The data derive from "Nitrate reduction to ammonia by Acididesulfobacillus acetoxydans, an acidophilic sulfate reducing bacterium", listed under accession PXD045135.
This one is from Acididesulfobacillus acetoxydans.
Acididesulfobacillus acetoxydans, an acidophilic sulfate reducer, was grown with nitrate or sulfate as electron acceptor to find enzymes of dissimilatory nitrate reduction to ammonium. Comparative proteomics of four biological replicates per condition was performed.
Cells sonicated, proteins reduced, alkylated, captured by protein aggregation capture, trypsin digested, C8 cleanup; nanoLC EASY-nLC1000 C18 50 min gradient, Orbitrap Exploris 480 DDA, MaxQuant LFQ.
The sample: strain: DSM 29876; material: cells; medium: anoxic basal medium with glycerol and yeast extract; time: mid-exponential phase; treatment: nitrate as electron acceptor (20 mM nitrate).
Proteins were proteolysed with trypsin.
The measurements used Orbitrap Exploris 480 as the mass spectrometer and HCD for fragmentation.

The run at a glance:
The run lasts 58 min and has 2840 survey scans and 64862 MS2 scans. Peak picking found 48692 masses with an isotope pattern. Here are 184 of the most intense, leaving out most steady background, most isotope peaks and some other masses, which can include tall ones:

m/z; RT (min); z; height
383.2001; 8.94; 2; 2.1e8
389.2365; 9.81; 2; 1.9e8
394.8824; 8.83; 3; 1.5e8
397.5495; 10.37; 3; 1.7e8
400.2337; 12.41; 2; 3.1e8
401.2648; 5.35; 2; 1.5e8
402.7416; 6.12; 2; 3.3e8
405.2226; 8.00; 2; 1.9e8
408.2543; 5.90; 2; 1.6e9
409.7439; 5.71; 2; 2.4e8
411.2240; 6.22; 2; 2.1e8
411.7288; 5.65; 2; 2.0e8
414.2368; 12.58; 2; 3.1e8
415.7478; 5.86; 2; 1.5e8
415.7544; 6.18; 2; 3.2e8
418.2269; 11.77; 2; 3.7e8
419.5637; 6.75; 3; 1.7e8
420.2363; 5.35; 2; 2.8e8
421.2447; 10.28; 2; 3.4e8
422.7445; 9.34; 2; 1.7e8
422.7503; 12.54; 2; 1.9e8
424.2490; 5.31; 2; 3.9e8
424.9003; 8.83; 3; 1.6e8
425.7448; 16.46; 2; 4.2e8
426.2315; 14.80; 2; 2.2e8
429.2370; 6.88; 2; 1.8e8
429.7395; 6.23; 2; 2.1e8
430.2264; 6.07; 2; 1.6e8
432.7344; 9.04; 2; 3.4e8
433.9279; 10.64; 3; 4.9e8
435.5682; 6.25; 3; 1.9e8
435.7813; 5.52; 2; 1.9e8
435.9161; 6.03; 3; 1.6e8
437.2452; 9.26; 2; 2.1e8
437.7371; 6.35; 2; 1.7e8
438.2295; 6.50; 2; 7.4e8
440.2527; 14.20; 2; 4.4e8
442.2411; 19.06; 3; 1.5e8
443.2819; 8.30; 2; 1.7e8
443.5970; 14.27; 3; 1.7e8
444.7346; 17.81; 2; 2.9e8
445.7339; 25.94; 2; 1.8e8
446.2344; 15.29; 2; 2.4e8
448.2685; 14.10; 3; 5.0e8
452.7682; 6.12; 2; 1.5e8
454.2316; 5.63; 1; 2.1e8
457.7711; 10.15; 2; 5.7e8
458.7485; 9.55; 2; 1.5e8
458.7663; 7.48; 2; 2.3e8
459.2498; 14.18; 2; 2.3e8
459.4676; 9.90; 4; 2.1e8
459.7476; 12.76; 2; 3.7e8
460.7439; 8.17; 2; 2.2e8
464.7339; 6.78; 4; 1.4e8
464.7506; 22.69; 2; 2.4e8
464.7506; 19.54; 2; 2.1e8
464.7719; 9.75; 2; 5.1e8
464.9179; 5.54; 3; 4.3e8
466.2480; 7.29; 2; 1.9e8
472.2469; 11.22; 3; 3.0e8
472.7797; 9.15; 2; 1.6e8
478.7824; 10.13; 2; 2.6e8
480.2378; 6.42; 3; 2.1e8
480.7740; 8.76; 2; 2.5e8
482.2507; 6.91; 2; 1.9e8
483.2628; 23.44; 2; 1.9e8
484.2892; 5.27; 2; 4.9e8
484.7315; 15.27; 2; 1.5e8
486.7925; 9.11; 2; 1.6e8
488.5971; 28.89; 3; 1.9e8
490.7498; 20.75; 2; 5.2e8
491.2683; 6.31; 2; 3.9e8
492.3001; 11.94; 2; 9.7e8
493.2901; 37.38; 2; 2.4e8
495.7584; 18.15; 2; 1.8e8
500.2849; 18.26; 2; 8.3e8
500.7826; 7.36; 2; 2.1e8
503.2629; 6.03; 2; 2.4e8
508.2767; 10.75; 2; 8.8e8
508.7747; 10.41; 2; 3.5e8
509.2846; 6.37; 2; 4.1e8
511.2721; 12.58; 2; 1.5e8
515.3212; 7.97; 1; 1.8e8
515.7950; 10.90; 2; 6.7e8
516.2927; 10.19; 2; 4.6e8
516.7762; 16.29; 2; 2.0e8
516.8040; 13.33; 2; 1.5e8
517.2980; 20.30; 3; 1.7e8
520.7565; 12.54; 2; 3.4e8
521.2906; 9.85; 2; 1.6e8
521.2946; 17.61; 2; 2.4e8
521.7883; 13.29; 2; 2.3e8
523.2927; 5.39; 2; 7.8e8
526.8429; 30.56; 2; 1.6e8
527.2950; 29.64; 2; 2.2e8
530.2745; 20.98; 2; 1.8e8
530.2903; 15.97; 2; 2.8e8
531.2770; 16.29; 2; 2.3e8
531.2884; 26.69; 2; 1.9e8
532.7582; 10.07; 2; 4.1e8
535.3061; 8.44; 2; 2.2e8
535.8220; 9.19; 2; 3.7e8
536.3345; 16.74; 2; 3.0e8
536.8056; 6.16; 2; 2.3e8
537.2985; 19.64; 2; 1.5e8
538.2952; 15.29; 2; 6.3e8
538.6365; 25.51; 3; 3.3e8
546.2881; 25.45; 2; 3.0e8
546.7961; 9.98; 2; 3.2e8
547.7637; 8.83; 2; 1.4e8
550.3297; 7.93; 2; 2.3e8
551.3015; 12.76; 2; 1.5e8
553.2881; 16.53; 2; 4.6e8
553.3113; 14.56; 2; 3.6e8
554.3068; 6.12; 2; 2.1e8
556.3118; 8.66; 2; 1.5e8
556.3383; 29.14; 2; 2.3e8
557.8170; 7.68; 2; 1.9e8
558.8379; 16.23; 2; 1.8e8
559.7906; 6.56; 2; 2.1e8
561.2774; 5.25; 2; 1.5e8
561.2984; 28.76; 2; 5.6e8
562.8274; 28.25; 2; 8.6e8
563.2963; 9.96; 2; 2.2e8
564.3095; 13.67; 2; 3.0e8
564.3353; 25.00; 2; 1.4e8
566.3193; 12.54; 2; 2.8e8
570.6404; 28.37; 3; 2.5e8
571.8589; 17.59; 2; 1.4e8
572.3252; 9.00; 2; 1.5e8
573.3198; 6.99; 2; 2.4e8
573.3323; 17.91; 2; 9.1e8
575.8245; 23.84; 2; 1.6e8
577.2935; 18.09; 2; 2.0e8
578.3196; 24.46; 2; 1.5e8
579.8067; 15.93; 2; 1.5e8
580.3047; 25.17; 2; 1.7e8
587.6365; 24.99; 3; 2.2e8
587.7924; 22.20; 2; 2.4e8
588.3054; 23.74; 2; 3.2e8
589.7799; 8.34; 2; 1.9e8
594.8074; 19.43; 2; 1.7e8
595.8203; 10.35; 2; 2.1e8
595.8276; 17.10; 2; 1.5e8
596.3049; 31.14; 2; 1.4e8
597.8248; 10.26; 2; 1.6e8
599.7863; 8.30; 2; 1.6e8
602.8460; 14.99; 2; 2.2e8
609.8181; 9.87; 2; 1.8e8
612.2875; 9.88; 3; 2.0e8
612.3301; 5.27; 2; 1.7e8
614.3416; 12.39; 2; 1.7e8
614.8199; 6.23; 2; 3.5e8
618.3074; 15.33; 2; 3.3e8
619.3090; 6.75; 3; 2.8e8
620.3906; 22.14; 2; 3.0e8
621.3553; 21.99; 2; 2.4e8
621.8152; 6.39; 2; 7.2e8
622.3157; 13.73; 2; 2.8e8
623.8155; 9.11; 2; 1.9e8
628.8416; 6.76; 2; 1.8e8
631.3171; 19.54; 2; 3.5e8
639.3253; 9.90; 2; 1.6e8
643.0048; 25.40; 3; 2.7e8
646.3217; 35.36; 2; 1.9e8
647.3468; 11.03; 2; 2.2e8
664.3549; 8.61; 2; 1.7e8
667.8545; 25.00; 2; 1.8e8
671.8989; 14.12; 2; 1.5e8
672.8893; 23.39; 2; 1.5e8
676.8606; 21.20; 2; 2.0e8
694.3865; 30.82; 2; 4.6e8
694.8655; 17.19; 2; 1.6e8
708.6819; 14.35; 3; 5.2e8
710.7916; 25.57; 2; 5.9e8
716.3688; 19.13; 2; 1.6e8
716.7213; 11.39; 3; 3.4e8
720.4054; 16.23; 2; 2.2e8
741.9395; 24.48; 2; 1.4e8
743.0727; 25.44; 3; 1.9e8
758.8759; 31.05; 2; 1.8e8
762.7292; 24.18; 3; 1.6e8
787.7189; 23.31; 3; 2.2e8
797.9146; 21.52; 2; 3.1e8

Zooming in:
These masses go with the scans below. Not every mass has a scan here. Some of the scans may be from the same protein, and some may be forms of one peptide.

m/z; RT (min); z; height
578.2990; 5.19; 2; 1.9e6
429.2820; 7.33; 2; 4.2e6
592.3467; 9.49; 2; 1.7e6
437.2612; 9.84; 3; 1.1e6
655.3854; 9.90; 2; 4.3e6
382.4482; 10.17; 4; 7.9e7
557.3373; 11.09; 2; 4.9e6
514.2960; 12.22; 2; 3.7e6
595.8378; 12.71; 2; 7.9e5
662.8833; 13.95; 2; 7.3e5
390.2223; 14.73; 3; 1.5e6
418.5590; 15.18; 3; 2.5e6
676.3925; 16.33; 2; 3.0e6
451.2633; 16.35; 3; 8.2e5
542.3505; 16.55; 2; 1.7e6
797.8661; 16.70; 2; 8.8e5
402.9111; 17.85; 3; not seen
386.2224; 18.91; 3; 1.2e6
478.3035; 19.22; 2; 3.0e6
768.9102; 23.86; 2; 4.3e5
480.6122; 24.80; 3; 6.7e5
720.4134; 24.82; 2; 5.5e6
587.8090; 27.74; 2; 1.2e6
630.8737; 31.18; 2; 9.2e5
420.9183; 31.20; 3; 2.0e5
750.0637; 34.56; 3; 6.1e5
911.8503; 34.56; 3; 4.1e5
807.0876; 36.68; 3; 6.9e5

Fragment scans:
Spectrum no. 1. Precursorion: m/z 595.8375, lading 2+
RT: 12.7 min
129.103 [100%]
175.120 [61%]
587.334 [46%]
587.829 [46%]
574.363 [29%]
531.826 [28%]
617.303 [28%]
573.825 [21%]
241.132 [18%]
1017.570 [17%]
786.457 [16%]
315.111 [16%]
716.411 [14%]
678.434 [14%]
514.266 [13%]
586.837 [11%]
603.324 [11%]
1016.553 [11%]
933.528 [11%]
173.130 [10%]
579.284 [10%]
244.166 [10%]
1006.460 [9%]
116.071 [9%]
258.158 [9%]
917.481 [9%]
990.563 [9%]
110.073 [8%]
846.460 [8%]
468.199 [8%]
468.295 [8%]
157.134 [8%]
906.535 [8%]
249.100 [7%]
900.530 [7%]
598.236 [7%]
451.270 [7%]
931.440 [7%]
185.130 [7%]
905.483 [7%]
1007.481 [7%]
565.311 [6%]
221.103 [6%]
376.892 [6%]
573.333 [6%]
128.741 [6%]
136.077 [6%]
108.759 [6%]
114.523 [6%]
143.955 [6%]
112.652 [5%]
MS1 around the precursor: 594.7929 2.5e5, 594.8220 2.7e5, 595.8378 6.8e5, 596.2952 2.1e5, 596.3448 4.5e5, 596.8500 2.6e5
Proposed peptide: TRFPDLTGKR
Assignment confidence: high
From: Stage 0 sporulation protein A homolog (DEACI_1649, A0A8S0XBA9)
Interpreted peaks: y1 175.120, precursor-NH3^2+ 587.334, y5 574.363, b5 617.303, b2-NH3 241.132, y7 786.457, precursor-H2O^2+ 586.837, b9 1016.553, y8 933.528, b2 258.158

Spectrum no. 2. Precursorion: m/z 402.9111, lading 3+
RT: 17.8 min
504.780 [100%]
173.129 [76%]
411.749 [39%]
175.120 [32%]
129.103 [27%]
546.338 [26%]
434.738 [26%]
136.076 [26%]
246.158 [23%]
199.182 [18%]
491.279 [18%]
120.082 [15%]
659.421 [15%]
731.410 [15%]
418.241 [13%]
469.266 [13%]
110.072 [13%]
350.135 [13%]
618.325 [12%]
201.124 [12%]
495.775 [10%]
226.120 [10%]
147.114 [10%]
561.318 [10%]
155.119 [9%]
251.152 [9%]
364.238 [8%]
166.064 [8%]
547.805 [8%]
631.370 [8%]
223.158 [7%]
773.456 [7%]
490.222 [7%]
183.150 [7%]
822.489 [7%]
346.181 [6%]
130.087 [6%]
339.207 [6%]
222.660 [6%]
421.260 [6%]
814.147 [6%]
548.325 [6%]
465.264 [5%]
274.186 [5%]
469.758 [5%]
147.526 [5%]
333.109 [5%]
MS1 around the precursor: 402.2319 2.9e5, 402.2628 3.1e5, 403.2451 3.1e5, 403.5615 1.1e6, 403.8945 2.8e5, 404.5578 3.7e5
Proposed peptide: no confident match

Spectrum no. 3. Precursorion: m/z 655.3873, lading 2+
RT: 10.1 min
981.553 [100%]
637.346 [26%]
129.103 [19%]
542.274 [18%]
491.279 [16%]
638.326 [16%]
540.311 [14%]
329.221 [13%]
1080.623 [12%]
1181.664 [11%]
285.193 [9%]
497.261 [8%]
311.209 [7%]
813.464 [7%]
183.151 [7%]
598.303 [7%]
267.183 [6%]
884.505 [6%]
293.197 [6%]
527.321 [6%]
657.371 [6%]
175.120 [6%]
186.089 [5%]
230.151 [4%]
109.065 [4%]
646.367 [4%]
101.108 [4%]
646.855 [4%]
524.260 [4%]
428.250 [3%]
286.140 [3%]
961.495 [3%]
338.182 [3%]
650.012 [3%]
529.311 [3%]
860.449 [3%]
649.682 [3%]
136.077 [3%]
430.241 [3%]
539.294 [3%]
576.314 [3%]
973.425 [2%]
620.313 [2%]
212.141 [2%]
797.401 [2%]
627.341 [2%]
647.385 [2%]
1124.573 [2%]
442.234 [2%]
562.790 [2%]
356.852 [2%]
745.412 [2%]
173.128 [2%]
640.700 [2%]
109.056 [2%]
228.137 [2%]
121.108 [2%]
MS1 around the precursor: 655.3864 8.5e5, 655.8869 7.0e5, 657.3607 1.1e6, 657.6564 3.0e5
Proposed peptide: KTVPAGVQVSAPR
Assignment confidence: very high
From: PSP1 C-terminal domain protein (DEACI_0501, A0A8S0XUY7)
Interpreted peaks: y10 981.553, y10^2+ 491.279, b3 329.221, y11 1080.623, y12 1181.664, b3-H2O 311.209, y8 813.464, y9 884.505, y6 657.371, y1 175.120, b2 230.151, a1 101.108, y5 529.311, y4 430.241, b2-H2O 212.141, int VQ 228.137

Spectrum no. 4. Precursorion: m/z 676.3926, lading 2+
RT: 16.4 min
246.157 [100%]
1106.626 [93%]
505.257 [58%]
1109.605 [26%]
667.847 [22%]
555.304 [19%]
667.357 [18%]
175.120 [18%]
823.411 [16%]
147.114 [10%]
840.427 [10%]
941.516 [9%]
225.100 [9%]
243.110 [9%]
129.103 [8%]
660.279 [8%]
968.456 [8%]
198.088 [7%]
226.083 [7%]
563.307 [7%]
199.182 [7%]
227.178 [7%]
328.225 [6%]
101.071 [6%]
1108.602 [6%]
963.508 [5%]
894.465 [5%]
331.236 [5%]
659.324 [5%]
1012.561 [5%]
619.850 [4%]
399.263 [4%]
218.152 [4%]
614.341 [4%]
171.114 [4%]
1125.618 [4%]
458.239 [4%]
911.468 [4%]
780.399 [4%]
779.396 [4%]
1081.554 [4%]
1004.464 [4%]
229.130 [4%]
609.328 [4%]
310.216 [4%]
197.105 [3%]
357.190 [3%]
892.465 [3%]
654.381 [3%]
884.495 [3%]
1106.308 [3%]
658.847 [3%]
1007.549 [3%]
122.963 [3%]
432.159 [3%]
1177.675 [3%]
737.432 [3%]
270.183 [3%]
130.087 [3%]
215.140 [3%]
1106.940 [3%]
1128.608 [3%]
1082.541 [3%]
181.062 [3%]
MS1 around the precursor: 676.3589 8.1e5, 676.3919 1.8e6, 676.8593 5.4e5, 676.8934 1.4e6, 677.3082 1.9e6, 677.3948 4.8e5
Proposed peptide: ILTLAPERPDAR
Assignment confidence: very high
From: N-acetylglucosamine-6-phosphate deacetylase (DEACI_2009, A0A8S0W901)
Interpreted peaks: y2 246.157, b10 1106.626, y1 175.120, y7-NH3 823.411, y10^2+ 563.307, a2 199.182, b2 227.178, b3 328.225, y11^2+ 619.850, int LTLA 399.263, y5 614.341, y4 458.239, y8 911.468, y2-NH3 229.130, b3-H2O 310.216, b11 1177.675, int LT 215.140
Likely co-fragmented peptide: QNPAGFKYDLAK, 2+, precursor 676.36. Ions: y1 147.114, y2 218.152, b2 243.110, y3 331.236, y5 609.328, y7 884.495, y8 941.516, y10 1109.605

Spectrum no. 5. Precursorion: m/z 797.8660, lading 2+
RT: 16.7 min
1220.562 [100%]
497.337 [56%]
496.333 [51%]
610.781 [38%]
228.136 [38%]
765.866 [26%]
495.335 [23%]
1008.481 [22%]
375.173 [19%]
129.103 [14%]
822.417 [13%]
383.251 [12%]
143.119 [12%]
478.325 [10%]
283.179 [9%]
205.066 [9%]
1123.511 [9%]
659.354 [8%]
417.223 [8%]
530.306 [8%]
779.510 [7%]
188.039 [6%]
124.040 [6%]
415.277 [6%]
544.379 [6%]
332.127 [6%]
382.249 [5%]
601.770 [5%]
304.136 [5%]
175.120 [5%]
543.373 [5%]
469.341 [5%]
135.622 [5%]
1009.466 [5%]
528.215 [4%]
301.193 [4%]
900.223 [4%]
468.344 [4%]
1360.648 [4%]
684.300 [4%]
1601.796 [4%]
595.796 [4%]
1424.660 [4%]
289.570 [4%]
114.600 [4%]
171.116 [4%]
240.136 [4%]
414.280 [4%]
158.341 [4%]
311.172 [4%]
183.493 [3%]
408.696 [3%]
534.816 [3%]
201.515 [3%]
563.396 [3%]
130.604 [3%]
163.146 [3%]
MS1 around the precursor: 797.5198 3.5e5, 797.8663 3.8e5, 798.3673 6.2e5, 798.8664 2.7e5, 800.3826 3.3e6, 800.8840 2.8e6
Proposed peptide: AVGM[Oxidation]PDGEYELGGQR
Assignment confidence: very high
From: N-acetylglucosamine-6-phosphate deacetylase (DEACI_2009, A0A8S0W901)
Interpreted peaks: y11 1220.562, y11^2+ 610.781, b3 228.136, precursor-CH4SO^2+ 765.866, y9 1008.481, b4 375.173, y7 822.417, a2 143.119, int GM[Oxidation] 205.066, y10 1123.511, y6 659.354, y4 417.223, y5 530.306, int VGM[Oxidation] 304.136, y1 175.120, y12^2+ 684.300, b2 171.116, b4-CH4SO 311.172

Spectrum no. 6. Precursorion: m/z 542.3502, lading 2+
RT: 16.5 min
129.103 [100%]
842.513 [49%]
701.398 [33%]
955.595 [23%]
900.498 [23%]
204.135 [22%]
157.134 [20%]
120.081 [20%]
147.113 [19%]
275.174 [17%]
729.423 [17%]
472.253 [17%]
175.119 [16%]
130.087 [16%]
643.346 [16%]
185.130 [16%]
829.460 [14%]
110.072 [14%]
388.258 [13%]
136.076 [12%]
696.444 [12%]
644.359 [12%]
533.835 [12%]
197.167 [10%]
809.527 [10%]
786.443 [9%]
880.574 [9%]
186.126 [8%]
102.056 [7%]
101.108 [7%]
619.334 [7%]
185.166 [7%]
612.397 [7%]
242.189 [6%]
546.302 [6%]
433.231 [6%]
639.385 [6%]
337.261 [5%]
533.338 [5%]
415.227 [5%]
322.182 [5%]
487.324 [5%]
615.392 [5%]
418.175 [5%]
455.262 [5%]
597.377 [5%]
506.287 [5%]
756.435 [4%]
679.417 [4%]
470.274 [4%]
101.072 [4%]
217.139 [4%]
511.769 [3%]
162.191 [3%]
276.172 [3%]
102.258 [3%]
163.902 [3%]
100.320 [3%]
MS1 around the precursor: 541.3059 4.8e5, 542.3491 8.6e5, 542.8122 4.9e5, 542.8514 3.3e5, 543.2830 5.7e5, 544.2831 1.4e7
Proposed peptide: KLLNQVLAGK
Assignment confidence: very high
From: Peptidase M42, domain 2 (DEACI_2551, A0A8S0WZA5)
Interpreted peaks: y1-H2O 129.103, y8 842.513, y9 955.595, y2 204.135, y1 147.113, y3 275.174, y7 729.423, y1-NH3 130.087, y4 388.258, b6 696.444, precursor-NH3^2+ 533.835, b7 809.527, b8 880.574, y2-H2O 186.126, a1 101.108, b2 242.189, b3-H2O 337.261, precursor-H2O^2+ 533.338, y5 487.324, y6 615.392, int LNQV 455.262, b5 597.377, b6-NH3 679.417, Imm-Q 101.072

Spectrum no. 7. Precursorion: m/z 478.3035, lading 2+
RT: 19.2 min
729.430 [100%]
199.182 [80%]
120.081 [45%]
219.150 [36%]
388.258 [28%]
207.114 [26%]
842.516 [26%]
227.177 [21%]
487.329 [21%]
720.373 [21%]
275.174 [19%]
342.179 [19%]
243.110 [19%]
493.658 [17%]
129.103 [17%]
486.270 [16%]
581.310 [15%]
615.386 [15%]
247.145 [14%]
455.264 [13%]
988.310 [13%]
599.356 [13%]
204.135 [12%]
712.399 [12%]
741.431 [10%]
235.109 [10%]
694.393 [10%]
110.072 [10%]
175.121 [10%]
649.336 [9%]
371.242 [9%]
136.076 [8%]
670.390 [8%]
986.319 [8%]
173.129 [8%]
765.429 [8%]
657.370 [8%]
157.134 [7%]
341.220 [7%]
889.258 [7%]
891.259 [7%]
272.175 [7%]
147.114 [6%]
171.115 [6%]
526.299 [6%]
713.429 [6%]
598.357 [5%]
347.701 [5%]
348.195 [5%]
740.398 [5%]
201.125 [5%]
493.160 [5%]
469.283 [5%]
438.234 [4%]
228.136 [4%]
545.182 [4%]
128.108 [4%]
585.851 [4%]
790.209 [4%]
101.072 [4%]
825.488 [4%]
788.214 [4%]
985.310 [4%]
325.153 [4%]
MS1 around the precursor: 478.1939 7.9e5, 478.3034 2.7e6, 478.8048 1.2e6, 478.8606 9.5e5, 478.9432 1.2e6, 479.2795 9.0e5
Against scan 6, this peptide measures about 128.09 Da lighter. Shared peaks include that scan's y1, y2, y3, y4, y5, y6, y7 and y8. Shifted by that mass: that scan's b5 to 469.283 (b4 here).
Proposed peptide: LLNQVLAGK
Assignment confidence: very high
From: Peptidase M42, domain 2 (DEACI_2551, A0A8S0WZA5)
Interpreted peaks: y7 729.430, a2 199.182, y4 388.258, y8 842.516, b2 227.177, y5 487.329, y3 275.174, int NQV 342.179, int NQ 243.110, y1-H2O 129.103, y6 615.386, int LNQV 455.264, y2 204.135, y7-NH3 712.399, b3 341.220, y1 147.114, y6-NH3 598.357, b4 469.283, int LN 228.136, Imm-Q 101.072, y8-NH3 825.488
Likely co-fragmented peptide: SFAYDVPR, 2+, precursor 477.74. Ions: y1 175.121, b2 235.109, y2 272.175, y3 371.242, y4 486.270, y5 649.336, y6 720.373

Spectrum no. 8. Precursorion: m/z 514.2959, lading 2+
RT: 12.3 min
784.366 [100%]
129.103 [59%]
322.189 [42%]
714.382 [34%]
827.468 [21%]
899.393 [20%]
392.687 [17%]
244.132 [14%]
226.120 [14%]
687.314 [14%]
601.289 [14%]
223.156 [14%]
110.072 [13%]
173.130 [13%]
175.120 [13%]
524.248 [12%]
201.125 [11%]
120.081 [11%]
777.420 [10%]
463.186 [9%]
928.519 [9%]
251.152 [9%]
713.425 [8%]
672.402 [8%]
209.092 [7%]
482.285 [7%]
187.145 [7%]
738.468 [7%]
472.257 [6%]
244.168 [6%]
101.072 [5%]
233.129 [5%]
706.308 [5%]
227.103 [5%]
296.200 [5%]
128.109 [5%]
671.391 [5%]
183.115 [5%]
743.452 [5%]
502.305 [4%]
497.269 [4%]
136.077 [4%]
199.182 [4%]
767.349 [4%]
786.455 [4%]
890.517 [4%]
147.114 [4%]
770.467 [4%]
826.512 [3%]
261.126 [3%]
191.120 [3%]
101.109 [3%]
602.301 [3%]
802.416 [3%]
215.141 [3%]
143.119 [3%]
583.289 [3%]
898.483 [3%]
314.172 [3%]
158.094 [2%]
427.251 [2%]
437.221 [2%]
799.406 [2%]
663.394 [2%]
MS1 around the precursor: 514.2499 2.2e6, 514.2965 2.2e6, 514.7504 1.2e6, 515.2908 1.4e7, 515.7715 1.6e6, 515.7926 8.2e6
Proposed peptide: VTILENNPK
Assignment confidence: very high
From: Alanine dehydrogenase (DEACI_1162, A0A8S0W2B4)
Interpreted peaks: y1-H2O 129.103, y6 714.382, y7 827.468, y5 601.289, a2 173.130, b2 201.125, y8 928.519, y4 472.257, y2 244.168, b3-H2O 296.200, b2-H2O 183.115, y1 147.114, Imm-K 101.109, y5-H2O 583.289
Likely co-fragmented peptide: KDPYSDFR, 2+, precursor 514.25. Ions: y1 175.120, b2 244.132, y2 322.189, y3 437.221, y4 524.248, y5 687.314, b6 706.308, y6 784.366, y7 899.393

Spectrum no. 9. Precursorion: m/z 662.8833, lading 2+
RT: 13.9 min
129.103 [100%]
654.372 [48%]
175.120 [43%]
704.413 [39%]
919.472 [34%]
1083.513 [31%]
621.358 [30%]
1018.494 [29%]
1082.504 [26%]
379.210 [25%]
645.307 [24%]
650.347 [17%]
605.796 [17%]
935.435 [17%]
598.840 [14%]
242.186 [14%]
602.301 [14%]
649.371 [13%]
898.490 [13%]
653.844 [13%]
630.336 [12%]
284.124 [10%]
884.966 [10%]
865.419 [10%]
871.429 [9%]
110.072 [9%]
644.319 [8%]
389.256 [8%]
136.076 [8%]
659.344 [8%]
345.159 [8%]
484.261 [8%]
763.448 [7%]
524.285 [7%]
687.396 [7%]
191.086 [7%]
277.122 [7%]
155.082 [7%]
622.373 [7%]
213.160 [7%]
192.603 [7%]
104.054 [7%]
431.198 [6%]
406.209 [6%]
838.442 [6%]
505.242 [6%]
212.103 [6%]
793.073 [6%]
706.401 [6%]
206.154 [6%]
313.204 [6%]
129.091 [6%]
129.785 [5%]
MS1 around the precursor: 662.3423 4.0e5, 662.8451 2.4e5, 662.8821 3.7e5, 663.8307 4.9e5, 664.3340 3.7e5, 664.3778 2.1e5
Proposed peptide: RIVHDYPGLVR
Assignment confidence: low
From: N-acetylglucosamine-6-phosphate deacetylase (DEACI_2009, A0A8S0W901), if the peptide is right
Interpreted peaks: precursor-NH3^2+ 654.372, y1 175.120, y6 704.413, b5 621.358, Imm-H 110.072, Imm-Y 136.076, y6-NH3 687.396

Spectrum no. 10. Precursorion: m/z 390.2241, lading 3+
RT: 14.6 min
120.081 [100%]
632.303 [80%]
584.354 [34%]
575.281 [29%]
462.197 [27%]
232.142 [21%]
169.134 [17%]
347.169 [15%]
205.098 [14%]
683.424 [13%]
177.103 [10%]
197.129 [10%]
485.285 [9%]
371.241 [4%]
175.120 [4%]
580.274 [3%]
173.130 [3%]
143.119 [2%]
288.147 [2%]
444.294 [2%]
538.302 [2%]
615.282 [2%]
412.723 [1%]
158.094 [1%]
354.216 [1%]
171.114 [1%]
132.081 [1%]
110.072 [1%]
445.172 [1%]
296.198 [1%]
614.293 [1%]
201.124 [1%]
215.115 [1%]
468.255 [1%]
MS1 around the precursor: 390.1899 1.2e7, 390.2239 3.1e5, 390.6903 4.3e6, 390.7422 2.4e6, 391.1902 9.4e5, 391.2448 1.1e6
Proposed peptide: IVHDYPGLVR
Assignment confidence: low
From: N-acetylglucosamine-6-phosphate deacetylase (DEACI_2009, A0A8S0W901), if the peptide is right
Interpreted peaks: y1 175.120, y4 444.294, y1-NH3 158.094, Imm-H 110.072
Likely co-fragmented peptide: FGLDDGR, 2+, precursor 390.19. Ions: b2 205.098, y2 232.142, y3 347.169, y4 462.197, y5 575.281, y6 632.303

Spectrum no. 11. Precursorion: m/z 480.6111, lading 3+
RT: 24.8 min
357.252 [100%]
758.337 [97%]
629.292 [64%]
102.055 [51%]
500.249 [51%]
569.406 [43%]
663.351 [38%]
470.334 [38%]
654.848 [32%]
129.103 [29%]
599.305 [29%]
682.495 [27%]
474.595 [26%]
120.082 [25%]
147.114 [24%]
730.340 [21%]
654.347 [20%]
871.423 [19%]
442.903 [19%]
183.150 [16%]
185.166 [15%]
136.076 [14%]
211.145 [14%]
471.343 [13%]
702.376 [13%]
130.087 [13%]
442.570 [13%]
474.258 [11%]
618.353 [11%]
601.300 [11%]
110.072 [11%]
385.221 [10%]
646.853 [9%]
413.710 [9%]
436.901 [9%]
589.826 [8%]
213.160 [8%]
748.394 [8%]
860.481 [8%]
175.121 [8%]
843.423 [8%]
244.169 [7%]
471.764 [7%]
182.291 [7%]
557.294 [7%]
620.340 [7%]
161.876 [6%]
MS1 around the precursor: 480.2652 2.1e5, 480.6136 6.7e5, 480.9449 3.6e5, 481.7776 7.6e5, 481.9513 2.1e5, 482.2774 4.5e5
Proposed peptide: RVEDEELVLPLK
Assignment confidence: very high
From: PSP1 C-terminal domain protein (DEACI_0501, A0A8S0XUY7)
Interpreted peaks: y3 357.252, b6 758.337, b5 629.292, Imm-E 102.055, b4 500.249, y5 569.406, y4 470.334, y1-H2O 129.103, y6 682.495, b2-NH3^2+ 120.082, y1 147.114, a6 730.340, b7 871.423, int LP-CO 183.150, int LV-CO 185.166, int LP 211.145, y1-NH3 130.087, a5 601.300, b3 385.221, int LV 213.160, a7 843.423

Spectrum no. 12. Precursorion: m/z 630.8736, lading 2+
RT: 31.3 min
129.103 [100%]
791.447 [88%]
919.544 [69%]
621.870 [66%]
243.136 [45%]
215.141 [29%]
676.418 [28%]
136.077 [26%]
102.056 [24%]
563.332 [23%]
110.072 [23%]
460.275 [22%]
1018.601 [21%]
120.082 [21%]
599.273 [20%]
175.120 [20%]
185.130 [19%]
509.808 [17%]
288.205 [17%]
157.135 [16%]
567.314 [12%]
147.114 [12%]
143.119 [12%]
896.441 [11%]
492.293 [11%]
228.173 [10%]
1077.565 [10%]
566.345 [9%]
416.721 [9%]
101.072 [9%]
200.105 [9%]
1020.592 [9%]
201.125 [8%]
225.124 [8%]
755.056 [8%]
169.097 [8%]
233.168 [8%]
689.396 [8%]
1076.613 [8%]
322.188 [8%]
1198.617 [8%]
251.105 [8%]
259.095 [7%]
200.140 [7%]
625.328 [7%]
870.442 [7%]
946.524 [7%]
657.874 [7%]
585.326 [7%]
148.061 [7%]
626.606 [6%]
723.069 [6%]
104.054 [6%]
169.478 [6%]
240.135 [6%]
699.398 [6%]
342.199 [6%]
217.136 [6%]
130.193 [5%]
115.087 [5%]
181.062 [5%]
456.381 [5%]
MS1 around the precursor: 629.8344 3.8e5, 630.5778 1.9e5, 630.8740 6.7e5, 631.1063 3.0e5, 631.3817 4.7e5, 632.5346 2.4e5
Proposed peptide: ELVKDLAAVFR
Assignment confidence: very high
From: PSP1 C-terminal domain protein (DEACI_0501, A0A8S0XUY7)
Interpreted peaks: y7 791.447, y8 919.544, precursor-H2O^2+ 621.870, b2 243.136, a2 215.141, y6 676.418, a1 102.056, y5 563.332, y8^2+ 460.275, y9 1018.601, Imm-F 120.082, y1 175.120, int LA 185.130, y9^2+ 509.808, int LA-CO 157.135, b5-H2O 567.314, y4 492.293, int VK 228.173, y10^2+ 566.345, b2-H2O 225.124, y2 322.188, b5 585.326, b3 342.199

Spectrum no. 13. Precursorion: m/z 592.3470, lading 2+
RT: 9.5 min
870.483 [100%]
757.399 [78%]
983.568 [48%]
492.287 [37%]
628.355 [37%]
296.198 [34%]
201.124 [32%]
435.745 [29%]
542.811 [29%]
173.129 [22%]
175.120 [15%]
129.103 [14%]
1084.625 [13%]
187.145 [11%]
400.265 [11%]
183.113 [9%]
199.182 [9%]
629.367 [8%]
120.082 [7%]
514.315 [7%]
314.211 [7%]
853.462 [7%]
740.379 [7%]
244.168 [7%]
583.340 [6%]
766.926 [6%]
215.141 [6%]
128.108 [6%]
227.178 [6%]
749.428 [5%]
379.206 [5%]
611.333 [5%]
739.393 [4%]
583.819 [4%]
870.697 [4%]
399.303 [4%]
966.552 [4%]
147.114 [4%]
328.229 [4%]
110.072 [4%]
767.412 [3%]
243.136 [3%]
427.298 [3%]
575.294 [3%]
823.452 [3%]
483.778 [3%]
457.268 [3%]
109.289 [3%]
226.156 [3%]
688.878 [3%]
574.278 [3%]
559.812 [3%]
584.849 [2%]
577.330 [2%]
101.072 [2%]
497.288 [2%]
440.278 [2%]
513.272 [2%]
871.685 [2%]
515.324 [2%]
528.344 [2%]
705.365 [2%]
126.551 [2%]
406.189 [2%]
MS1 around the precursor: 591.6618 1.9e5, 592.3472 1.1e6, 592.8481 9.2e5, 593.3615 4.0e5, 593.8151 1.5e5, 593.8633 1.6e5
Against scan 8, the neutral mass is about 156.10 Da heavier. Shared peaks include that scan's b2. Shifted by that mass: scan 8's y2 to 400.265 (y3 here), y4 to 628.355 (y5 here), y5 to 757.399 (y6 here), y6 to 870.483 (y7 here), y7 to 983.568 (y8 here).
Proposed peptide: VTILENNPKR
Assignment confidence: very high
From: Alanine dehydrogenase (DEACI_1162, A0A8S0W2B4)
Interpreted peaks: y7 870.483, y6 757.399, y8 983.568, y8^2+ 492.287, y5 628.355, b3-H2O 296.198, b2 201.124, y7^2+ 435.745, y9^2+ 542.811, a2 173.129, y1 175.120, y9 1084.625, int TI-CO 187.145, y3 400.265, b2-H2O 183.113, int IL-CO 199.182, y4 514.315, b3 314.211, y7-NH3 853.462, y6-NH3 740.379, precursor-H2O^2+ 583.340, int TI 215.141, int IL 227.178, y6^2+ 379.206, y5-NH3 611.333, y6-H2O 739.393, int LE 243.136, b4 427.298, y8-NH3^2+ 483.778, int TILE 457.268, int PK 226.156, y4-NH3 497.288

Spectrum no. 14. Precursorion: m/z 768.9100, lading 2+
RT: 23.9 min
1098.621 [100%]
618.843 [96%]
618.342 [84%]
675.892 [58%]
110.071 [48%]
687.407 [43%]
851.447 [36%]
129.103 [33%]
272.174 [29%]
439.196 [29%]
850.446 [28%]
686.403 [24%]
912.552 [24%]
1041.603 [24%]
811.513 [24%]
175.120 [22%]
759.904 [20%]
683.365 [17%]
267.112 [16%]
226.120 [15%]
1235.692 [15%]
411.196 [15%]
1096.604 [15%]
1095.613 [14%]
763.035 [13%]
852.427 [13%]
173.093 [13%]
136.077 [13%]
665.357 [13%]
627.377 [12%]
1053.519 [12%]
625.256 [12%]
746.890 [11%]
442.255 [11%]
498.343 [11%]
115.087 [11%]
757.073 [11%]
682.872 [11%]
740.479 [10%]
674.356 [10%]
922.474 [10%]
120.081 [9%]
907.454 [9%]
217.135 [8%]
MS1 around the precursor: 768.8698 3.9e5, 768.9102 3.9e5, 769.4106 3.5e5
Proposed peptide: TAEHGETALELIPR
Assignment confidence: very high
From: Stage 0 sporulation protein A homolog (DEACI_1649, A0A8S0XBA9)
Interpreted peaks: y10 1098.621, y11^2+ 13C 618.843, y11^2+ 618.342, Imm-H 110.071, y2 272.174, b4 439.196, y8 912.552, y9 1041.603, y7 811.513, y1 175.120, precursor-H2O^2+ 759.904, int EH 267.112, y11 1235.692, b2 173.093, y5 627.377, b6 625.256, y4 498.343, y12^2+ 682.872, y6 740.479, y12-NH3^2+ 674.356

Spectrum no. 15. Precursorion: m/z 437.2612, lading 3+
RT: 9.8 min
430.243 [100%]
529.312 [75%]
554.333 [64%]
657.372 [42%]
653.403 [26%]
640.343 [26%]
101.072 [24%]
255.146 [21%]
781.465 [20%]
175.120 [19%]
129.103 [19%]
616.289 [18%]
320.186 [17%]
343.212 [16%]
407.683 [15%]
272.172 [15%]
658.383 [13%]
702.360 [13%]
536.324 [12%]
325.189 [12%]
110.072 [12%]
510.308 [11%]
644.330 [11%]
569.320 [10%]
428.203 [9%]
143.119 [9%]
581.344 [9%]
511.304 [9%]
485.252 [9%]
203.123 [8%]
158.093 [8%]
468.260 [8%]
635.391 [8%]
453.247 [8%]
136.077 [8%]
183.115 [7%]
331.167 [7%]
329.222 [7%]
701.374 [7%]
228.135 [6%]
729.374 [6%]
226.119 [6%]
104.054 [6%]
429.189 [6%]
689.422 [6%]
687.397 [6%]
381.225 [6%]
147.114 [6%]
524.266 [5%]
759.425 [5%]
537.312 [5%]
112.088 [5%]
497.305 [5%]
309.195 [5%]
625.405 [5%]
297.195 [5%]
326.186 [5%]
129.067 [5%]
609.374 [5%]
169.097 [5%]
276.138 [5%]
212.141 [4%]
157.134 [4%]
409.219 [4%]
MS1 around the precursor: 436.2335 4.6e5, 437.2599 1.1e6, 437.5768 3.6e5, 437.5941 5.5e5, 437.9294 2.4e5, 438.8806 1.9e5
The same neutral mass as scan 3, in a different charge state and at about the same time. Recurring here: scan 3's b3, y1, y4, y5 and y6.
Proposed peptide: KTVPAGVQVSAPR
Assignment confidence: very high
From: PSP1 C-terminal domain protein (DEACI_0501, A0A8S0XUY7)
Interpreted peaks: y4 430.243, y5 529.312, b6 554.333, y6 657.372, b7 653.403, y6-NH3 640.343, Imm-Q 101.072, y2-NH3 255.146, b8 781.465, y1 175.120, y6-H2O^2+ 320.186, y3 343.212, y2 272.172, b6-H2O 536.324, int VPAG 325.189, y5-H2O 511.304, y1-NH3 158.093, b7-H2O 635.391, int PAGVQ 453.247, b3 329.222, int VQ 228.135, int PAG 226.119, b6-NH3 537.312, Imm-R-NH3 112.088, b5 497.305, a7 625.405, y3-NH3 326.186, int AG 129.067, int PA 169.097, b2-H2O 212.141

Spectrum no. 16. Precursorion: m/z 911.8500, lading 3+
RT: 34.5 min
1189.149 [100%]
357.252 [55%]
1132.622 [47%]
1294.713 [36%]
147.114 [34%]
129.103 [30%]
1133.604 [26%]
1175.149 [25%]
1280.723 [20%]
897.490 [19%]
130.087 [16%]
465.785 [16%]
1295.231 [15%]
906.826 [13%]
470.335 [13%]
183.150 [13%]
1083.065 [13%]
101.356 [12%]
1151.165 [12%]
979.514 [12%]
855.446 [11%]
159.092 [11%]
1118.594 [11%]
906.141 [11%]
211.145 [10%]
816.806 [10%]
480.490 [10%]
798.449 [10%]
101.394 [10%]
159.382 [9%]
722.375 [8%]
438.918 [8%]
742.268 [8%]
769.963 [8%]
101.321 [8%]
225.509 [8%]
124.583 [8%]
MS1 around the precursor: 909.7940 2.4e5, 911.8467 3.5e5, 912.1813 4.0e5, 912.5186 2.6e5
Against scan 11, this peptide measures about 1293.72 Da heavier. The peaks in common include that scan's y1, y3 and y4.
Proposed peptide: GVEFGEIVIPPRRVEDEELVLPLK
Assignment confidence: high
From: PSP1 C-terminal domain protein (DEACI_0501, A0A8S0XUY7)
Interpreted peaks: b21^2+ 1189.149, y3 357.252, b20^2+ 1132.622, b12 1294.713, y1 147.114, a2 129.103, y22-NH3^2+ 1280.723, b16^2+ 897.490, y1-NH3 130.087, y4 470.335, int IP-CO 183.150, b19^2+ 1083.065, y20^2+ 1151.165, int IP 211.145, y21^3+ 816.806, y13^2+ 798.449

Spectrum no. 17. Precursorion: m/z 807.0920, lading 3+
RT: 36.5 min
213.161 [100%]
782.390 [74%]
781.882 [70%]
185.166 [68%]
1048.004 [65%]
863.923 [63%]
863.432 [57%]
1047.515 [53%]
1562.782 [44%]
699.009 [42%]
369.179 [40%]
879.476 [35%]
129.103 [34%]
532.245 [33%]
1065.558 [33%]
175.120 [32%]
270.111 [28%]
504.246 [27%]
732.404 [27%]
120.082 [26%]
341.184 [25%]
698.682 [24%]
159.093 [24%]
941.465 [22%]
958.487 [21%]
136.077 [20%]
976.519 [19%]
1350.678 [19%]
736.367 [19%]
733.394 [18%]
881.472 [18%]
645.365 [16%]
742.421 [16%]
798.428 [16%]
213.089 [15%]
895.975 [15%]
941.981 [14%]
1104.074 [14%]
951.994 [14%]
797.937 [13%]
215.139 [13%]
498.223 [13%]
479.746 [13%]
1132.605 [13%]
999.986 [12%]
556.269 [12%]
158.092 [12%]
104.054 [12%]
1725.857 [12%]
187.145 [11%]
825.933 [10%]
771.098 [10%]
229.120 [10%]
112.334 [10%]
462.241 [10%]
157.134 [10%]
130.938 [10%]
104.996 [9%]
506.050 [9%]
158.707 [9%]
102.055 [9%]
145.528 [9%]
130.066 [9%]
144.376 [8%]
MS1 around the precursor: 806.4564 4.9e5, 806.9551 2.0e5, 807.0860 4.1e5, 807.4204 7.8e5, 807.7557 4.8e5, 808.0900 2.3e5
Proposed peptide: LVLPDGVYPDGEVWFSGGKIDR
Assignment confidence: high
From: N-acetylglucosamine-6-phosphate deacetylase (DEACI_2009, A0A8S0W901)
Interpreted peaks: b2 213.161, y14^2+ 13C 782.390, y14^2+ 781.882, a2 185.166, y15^2+ 863.432, y19^2+ 1047.515, y14 1562.782, int PDGV 369.179, y8 879.476, int PDGVY 532.245, y9 1065.558, y1 175.120, int PDG 270.111, y7 732.404, Imm-F 120.082, Imm-W 159.093, y17^2+ 941.465, Imm-Y 136.077, y12 1350.678, y20^3+ 736.367, y6 645.365, int PD 213.089, int PDGEV 498.223, b19-H2O^2+ 999.986, y1-NH3 158.092, y15 1725.857, int EV 229.120, Imm-E 102.055

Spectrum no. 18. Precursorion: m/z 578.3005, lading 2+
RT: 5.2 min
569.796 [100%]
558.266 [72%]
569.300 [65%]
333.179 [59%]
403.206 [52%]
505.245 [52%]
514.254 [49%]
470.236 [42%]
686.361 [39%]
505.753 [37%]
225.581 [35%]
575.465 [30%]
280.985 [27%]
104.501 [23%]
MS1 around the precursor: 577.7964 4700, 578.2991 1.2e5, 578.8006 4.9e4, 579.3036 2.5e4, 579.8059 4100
Proposed peptide: TRANDKHGEK
Assignment confidence: high
From: PSP1 C-terminal domain protein (DEACI_0501, A0A8S0XUY7)
Interpreted peaks: b5 558.266, precursor-H2O^2+ 569.300, y3 333.179, b7-H2O^2+ 403.206, b9^2+ 505.245, y4 470.236, b6 686.361

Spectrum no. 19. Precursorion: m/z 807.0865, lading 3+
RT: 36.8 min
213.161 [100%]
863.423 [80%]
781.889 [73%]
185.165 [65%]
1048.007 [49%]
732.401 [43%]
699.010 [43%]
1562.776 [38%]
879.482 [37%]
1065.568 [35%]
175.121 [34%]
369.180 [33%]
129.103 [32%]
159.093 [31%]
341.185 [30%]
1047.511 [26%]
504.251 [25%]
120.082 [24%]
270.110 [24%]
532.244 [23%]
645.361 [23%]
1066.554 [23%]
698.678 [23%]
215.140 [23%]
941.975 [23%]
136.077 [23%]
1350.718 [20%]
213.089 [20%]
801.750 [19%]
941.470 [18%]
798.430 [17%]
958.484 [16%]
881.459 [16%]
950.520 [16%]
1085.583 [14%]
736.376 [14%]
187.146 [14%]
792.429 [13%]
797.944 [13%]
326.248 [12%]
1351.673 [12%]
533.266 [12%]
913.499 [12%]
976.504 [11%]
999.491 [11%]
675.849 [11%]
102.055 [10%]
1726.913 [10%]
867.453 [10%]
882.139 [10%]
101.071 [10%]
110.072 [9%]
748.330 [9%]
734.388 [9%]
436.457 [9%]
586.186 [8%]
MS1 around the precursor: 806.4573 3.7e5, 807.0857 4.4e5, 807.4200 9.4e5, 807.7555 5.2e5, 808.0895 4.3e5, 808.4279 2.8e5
Same precursor as scan 17 and at about the same time. The peaks in common include scan 17's y7, y8, y9, y14, y14^2+, y15^2+, y17^2+ and y19^2+.
Proposed peptide: LVLPDGVYPDGEVWFSGGKIDR
Assignment confidence: very high
From: N-acetylglucosamine-6-phosphate deacetylase (DEACI_2009, A0A8S0W901)
Interpreted peaks: b2 213.161, y15^2+ 863.423, y14^2+ 781.889, a2 185.165, y19^2+ 13C 1048.007, y7 732.401, y19^3+ 13C 699.010, y14 1562.776, y8 879.482, y9 1065.568, y1 175.121, int PDGV 369.180, Imm-W 159.093, y19^2+ 1047.511, Imm-F 120.082, int PDG 270.110, int PDGVY 532.244, y19^3+ 698.678, y17^2+ 13C 941.975, Imm-Y 136.077, int PD 213.089, y17^2+ 941.470, b3 326.248, y12^2+ 675.849, Imm-E 102.055

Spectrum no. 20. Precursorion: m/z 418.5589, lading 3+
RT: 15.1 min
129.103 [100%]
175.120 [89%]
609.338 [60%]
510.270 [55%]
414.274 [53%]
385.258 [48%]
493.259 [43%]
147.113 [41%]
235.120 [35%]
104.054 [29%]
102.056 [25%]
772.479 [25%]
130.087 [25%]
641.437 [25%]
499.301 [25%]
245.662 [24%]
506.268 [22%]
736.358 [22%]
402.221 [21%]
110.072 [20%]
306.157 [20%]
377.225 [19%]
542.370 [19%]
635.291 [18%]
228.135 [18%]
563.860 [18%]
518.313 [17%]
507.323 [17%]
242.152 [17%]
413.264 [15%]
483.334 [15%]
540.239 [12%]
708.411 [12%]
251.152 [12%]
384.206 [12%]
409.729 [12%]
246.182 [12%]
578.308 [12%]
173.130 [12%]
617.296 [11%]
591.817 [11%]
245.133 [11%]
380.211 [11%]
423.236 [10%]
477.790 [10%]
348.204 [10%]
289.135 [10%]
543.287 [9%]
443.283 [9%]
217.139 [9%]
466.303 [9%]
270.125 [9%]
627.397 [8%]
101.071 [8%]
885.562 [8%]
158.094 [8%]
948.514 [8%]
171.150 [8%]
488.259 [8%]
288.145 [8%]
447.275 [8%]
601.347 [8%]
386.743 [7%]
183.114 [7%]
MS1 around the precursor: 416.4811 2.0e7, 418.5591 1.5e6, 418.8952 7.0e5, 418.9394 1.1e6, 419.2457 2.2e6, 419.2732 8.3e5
Proposed peptide: APHLVTEEMVK
Assignment confidence: very high
From: Alanine dehydrogenase (DEACI_1162, A0A8S0W2B4)
Interpreted peaks: y1-H2O 129.103, y1 147.113, Imm-M 104.054, Imm-E 102.056, y1-NH3 130.087, y4 506.268, y6 736.358, Imm-H 110.072, b3 306.157, y3 377.225, b5 518.313, y2 246.182, y5-H2O 617.296, y10^2+ 591.817, int PHL 348.204, y9^2+ 543.287, y8 948.514, y4-H2O 488.259, b3-H2O 288.145, int PHLV 447.275, b6-H2O 601.347
Likely co-fragmented peptide: KLGALMVKPGLK, 3+, precursor 418.94. Ions: y4 414.274, b5 483.334, y5 542.370, y6 641.437, y7 772.479, y8 885.562

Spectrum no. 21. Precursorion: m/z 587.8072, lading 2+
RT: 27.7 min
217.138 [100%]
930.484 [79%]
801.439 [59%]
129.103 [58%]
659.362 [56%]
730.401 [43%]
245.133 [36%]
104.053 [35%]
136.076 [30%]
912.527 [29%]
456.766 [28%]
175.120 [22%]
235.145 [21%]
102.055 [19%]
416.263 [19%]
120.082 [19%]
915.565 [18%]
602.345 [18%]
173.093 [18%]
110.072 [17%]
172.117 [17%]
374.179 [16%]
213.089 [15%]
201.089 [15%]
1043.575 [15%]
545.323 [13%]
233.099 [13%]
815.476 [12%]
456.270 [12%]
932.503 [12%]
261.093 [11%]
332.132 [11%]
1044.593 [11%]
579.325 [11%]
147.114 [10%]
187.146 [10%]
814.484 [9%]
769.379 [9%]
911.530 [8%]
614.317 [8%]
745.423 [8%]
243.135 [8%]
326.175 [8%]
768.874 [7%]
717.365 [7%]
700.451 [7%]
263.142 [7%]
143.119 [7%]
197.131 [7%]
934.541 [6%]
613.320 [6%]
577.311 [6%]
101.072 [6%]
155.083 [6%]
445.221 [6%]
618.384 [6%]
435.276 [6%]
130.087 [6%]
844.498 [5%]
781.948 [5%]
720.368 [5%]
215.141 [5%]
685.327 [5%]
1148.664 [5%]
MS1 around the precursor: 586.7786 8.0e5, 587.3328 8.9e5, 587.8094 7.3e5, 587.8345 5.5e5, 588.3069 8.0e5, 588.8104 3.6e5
Proposed peptide: MLEAAGWGLAR
Assignment confidence: very high
From: N-acetylglucosamine-6-phosphate deacetylase (DEACI_2009, A0A8S0W901)
Interpreted peaks: a2 217.138, y9 930.484, y8 801.439, y6 659.362, y7 730.401, b2 245.133, Imm-M 104.053, y1 175.120, Imm-E 102.055, y4 416.263, y5 602.345, int EA-CO 173.093, b3 374.179, int EA 201.089, y10 1043.575, int LE 243.135, int LE-CO 215.141

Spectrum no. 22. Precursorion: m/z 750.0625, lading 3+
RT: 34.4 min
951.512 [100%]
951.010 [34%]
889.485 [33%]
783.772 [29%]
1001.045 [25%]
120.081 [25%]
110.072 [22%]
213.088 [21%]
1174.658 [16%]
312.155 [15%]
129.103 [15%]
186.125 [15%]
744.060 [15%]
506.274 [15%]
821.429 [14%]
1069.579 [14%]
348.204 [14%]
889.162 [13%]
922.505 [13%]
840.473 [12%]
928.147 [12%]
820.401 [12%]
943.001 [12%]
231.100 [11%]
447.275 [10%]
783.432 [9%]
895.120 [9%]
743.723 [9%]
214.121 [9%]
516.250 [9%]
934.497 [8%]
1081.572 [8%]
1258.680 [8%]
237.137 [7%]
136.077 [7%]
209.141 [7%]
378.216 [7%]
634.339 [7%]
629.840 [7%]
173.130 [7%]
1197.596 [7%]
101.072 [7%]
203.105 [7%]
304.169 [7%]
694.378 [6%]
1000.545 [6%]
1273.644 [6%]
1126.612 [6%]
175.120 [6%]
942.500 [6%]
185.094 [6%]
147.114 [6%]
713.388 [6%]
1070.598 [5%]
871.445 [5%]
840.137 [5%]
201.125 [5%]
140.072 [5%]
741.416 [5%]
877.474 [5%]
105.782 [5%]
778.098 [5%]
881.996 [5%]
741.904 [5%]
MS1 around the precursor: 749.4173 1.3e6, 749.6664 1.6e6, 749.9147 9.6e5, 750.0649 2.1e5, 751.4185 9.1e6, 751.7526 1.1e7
Proposed peptide: FSLPFDGDPWTLYRKLHR
Assignment confidence: very low
Runners-up: QGANDYLVKPFHFEELLAR as its M+1 isotope - very low
Interpreted peaks (best match): y15^2+ 951.010, Imm-F 120.081, Imm-H 110.072, precursor-H2O^3+ 744.060, y15-NH3^2+ 13C 943.001, Imm-Y 136.077, y1 175.120, y15-NH3^2+ 942.500

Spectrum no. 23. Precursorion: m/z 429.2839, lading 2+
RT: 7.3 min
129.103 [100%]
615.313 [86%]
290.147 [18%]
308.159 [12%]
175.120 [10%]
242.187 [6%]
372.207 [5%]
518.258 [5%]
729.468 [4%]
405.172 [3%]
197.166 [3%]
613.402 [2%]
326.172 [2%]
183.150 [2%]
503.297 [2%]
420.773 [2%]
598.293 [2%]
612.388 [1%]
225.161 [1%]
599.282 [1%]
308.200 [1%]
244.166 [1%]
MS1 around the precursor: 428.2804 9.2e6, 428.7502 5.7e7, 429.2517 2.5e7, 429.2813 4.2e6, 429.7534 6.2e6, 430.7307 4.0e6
Proposed peptide: KLIQTVR
Assignment confidence: high
From: Stage 0 sporulation protein A homolog (DEACI_1649, A0A8S0XBA9)
Interpreted peaks: y1 175.120, b2 242.187, y6 729.468, y4 503.297, precursor-NH3^2+ 420.773, b2-NH3 225.161

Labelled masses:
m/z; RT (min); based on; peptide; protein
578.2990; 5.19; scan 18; TRANDKHGEK; PSP1 C-terminal domain protein (A0A8S0XUY7)
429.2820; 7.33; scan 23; KLIQTVR; Stage 0 sporulation protein A homolog (A0A8S0XBA9)
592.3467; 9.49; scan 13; VTILENNPKR; Alanine dehydrogenase (A0A8S0W2B4)
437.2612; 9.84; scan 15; KTVPAGVQVSAPR; PSP1 C-terminal domain protein (A0A8S0XUY7)
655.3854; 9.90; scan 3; KTVPAGVQVSAPR; PSP1 C-terminal domain protein (A0A8S0XUY7)
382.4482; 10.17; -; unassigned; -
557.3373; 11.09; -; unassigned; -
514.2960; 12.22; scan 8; VTILENNPK; Alanine dehydrogenase (A0A8S0W2B4)
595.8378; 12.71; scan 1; TRFPDLTGKR; Stage 0 sporulation protein A homolog (A0A8S0XBA9)
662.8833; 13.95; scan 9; RIVHDYPGLVR (uncertain); N-acetylglucosamine-6-phosphate deacetylase (A0A8S0W901), if the peptide is right
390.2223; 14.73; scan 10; IVHDYPGLVR (uncertain); N-acetylglucosamine-6-phosphate deacetylase (A0A8S0W901), if the peptide is right
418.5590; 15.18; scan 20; APHLVTEEMVK; Alanine dehydrogenase (A0A8S0W2B4)
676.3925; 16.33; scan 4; ILTLAPERPDAR; N-acetylglucosamine-6-phosphate deacetylase (A0A8S0W901)
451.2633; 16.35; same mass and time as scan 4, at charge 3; ILTLAPERPDAR; N-acetylglucosamine-6-phosphate deacetylase (A0A8S0W901)
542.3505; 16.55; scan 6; KLLNQVLAGK; Peptidase M42, domain 2 (A0A8S0WZA5)
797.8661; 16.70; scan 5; AVGM[Oxidation]PDGEYELGGQR; N-acetylglucosamine-6-phosphate deacetylase (A0A8S0W901)
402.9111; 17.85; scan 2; unassigned; -
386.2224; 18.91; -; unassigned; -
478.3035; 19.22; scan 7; LLNQVLAGK; Peptidase M42, domain 2 (A0A8S0WZA5)
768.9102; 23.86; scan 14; TAEHGETALELIPR; Stage 0 sporulation protein A homolog (A0A8S0XBA9)
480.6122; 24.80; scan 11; RVEDEELVLPLK; PSP1 C-terminal domain protein (A0A8S0XUY7)
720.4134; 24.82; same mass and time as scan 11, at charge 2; RVEDEELVLPLK; PSP1 C-terminal domain protein (A0A8S0XUY7)
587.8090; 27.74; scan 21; MLEAAGWGLAR; N-acetylglucosamine-6-phosphate deacetylase (A0A8S0W901)
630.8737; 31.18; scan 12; ELVKDLAAVFR; PSP1 C-terminal domain protein (A0A8S0XUY7)
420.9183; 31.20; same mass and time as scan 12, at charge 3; ELVKDLAAVFR; PSP1 C-terminal domain protein (A0A8S0XUY7)
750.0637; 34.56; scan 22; FSLPFDGDPWTLYRKLHR (only a guess); -
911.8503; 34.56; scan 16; GVEFGEIVIPPRRVEDEELVLPLK; PSP1 C-terminal domain protein (A0A8S0XUY7)
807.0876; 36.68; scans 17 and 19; LVLPDGVYPDGEVWFSGGKIDR; N-acetylglucosamine-6-phosphate deacetylase (A0A8S0W901)

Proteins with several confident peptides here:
- Scans 1, 14 and 23: 3 peptides of Stage 0 sporulation protein A homolog (DEACI_1649, A0A8S0XBA9). These scans cover residues 34-47, 122-131 and 211-217 of its 226 residues.
- Scans 3, 11, 12, 15, 16 and 18: 5 peptides of PSP1 C-terminal domain protein (DEACI_0501, A0A8S0XUY7). These scans cover residues 38-61, 128-138, 260-269 and 302-314 of its 330 residues.
- Scans 4, 5, 17, 19 and 21: 4 peptides of N-acetylglucosamine-6-phosphate deacetylase (DEACI_2009, A0A8S0W901). These scans cover residues 11-32, 191-202, 227-237 and 302-316 of its 405 residues. Scans 9 and 10 may belong here too.
- Scans 6 and 7: 2 peptides of Peptidase M42, domain 2 (DEACI_2551, A0A8S0WZA5). These scans cover residues 168-177 of its 352 residues.
- Scans 8, 13 and 20: 3 peptides of Alanine dehydrogenase (DEACI_1162, A0A8S0W2B4). These scans cover residues 194-203 and 246-256 of its 367 residues.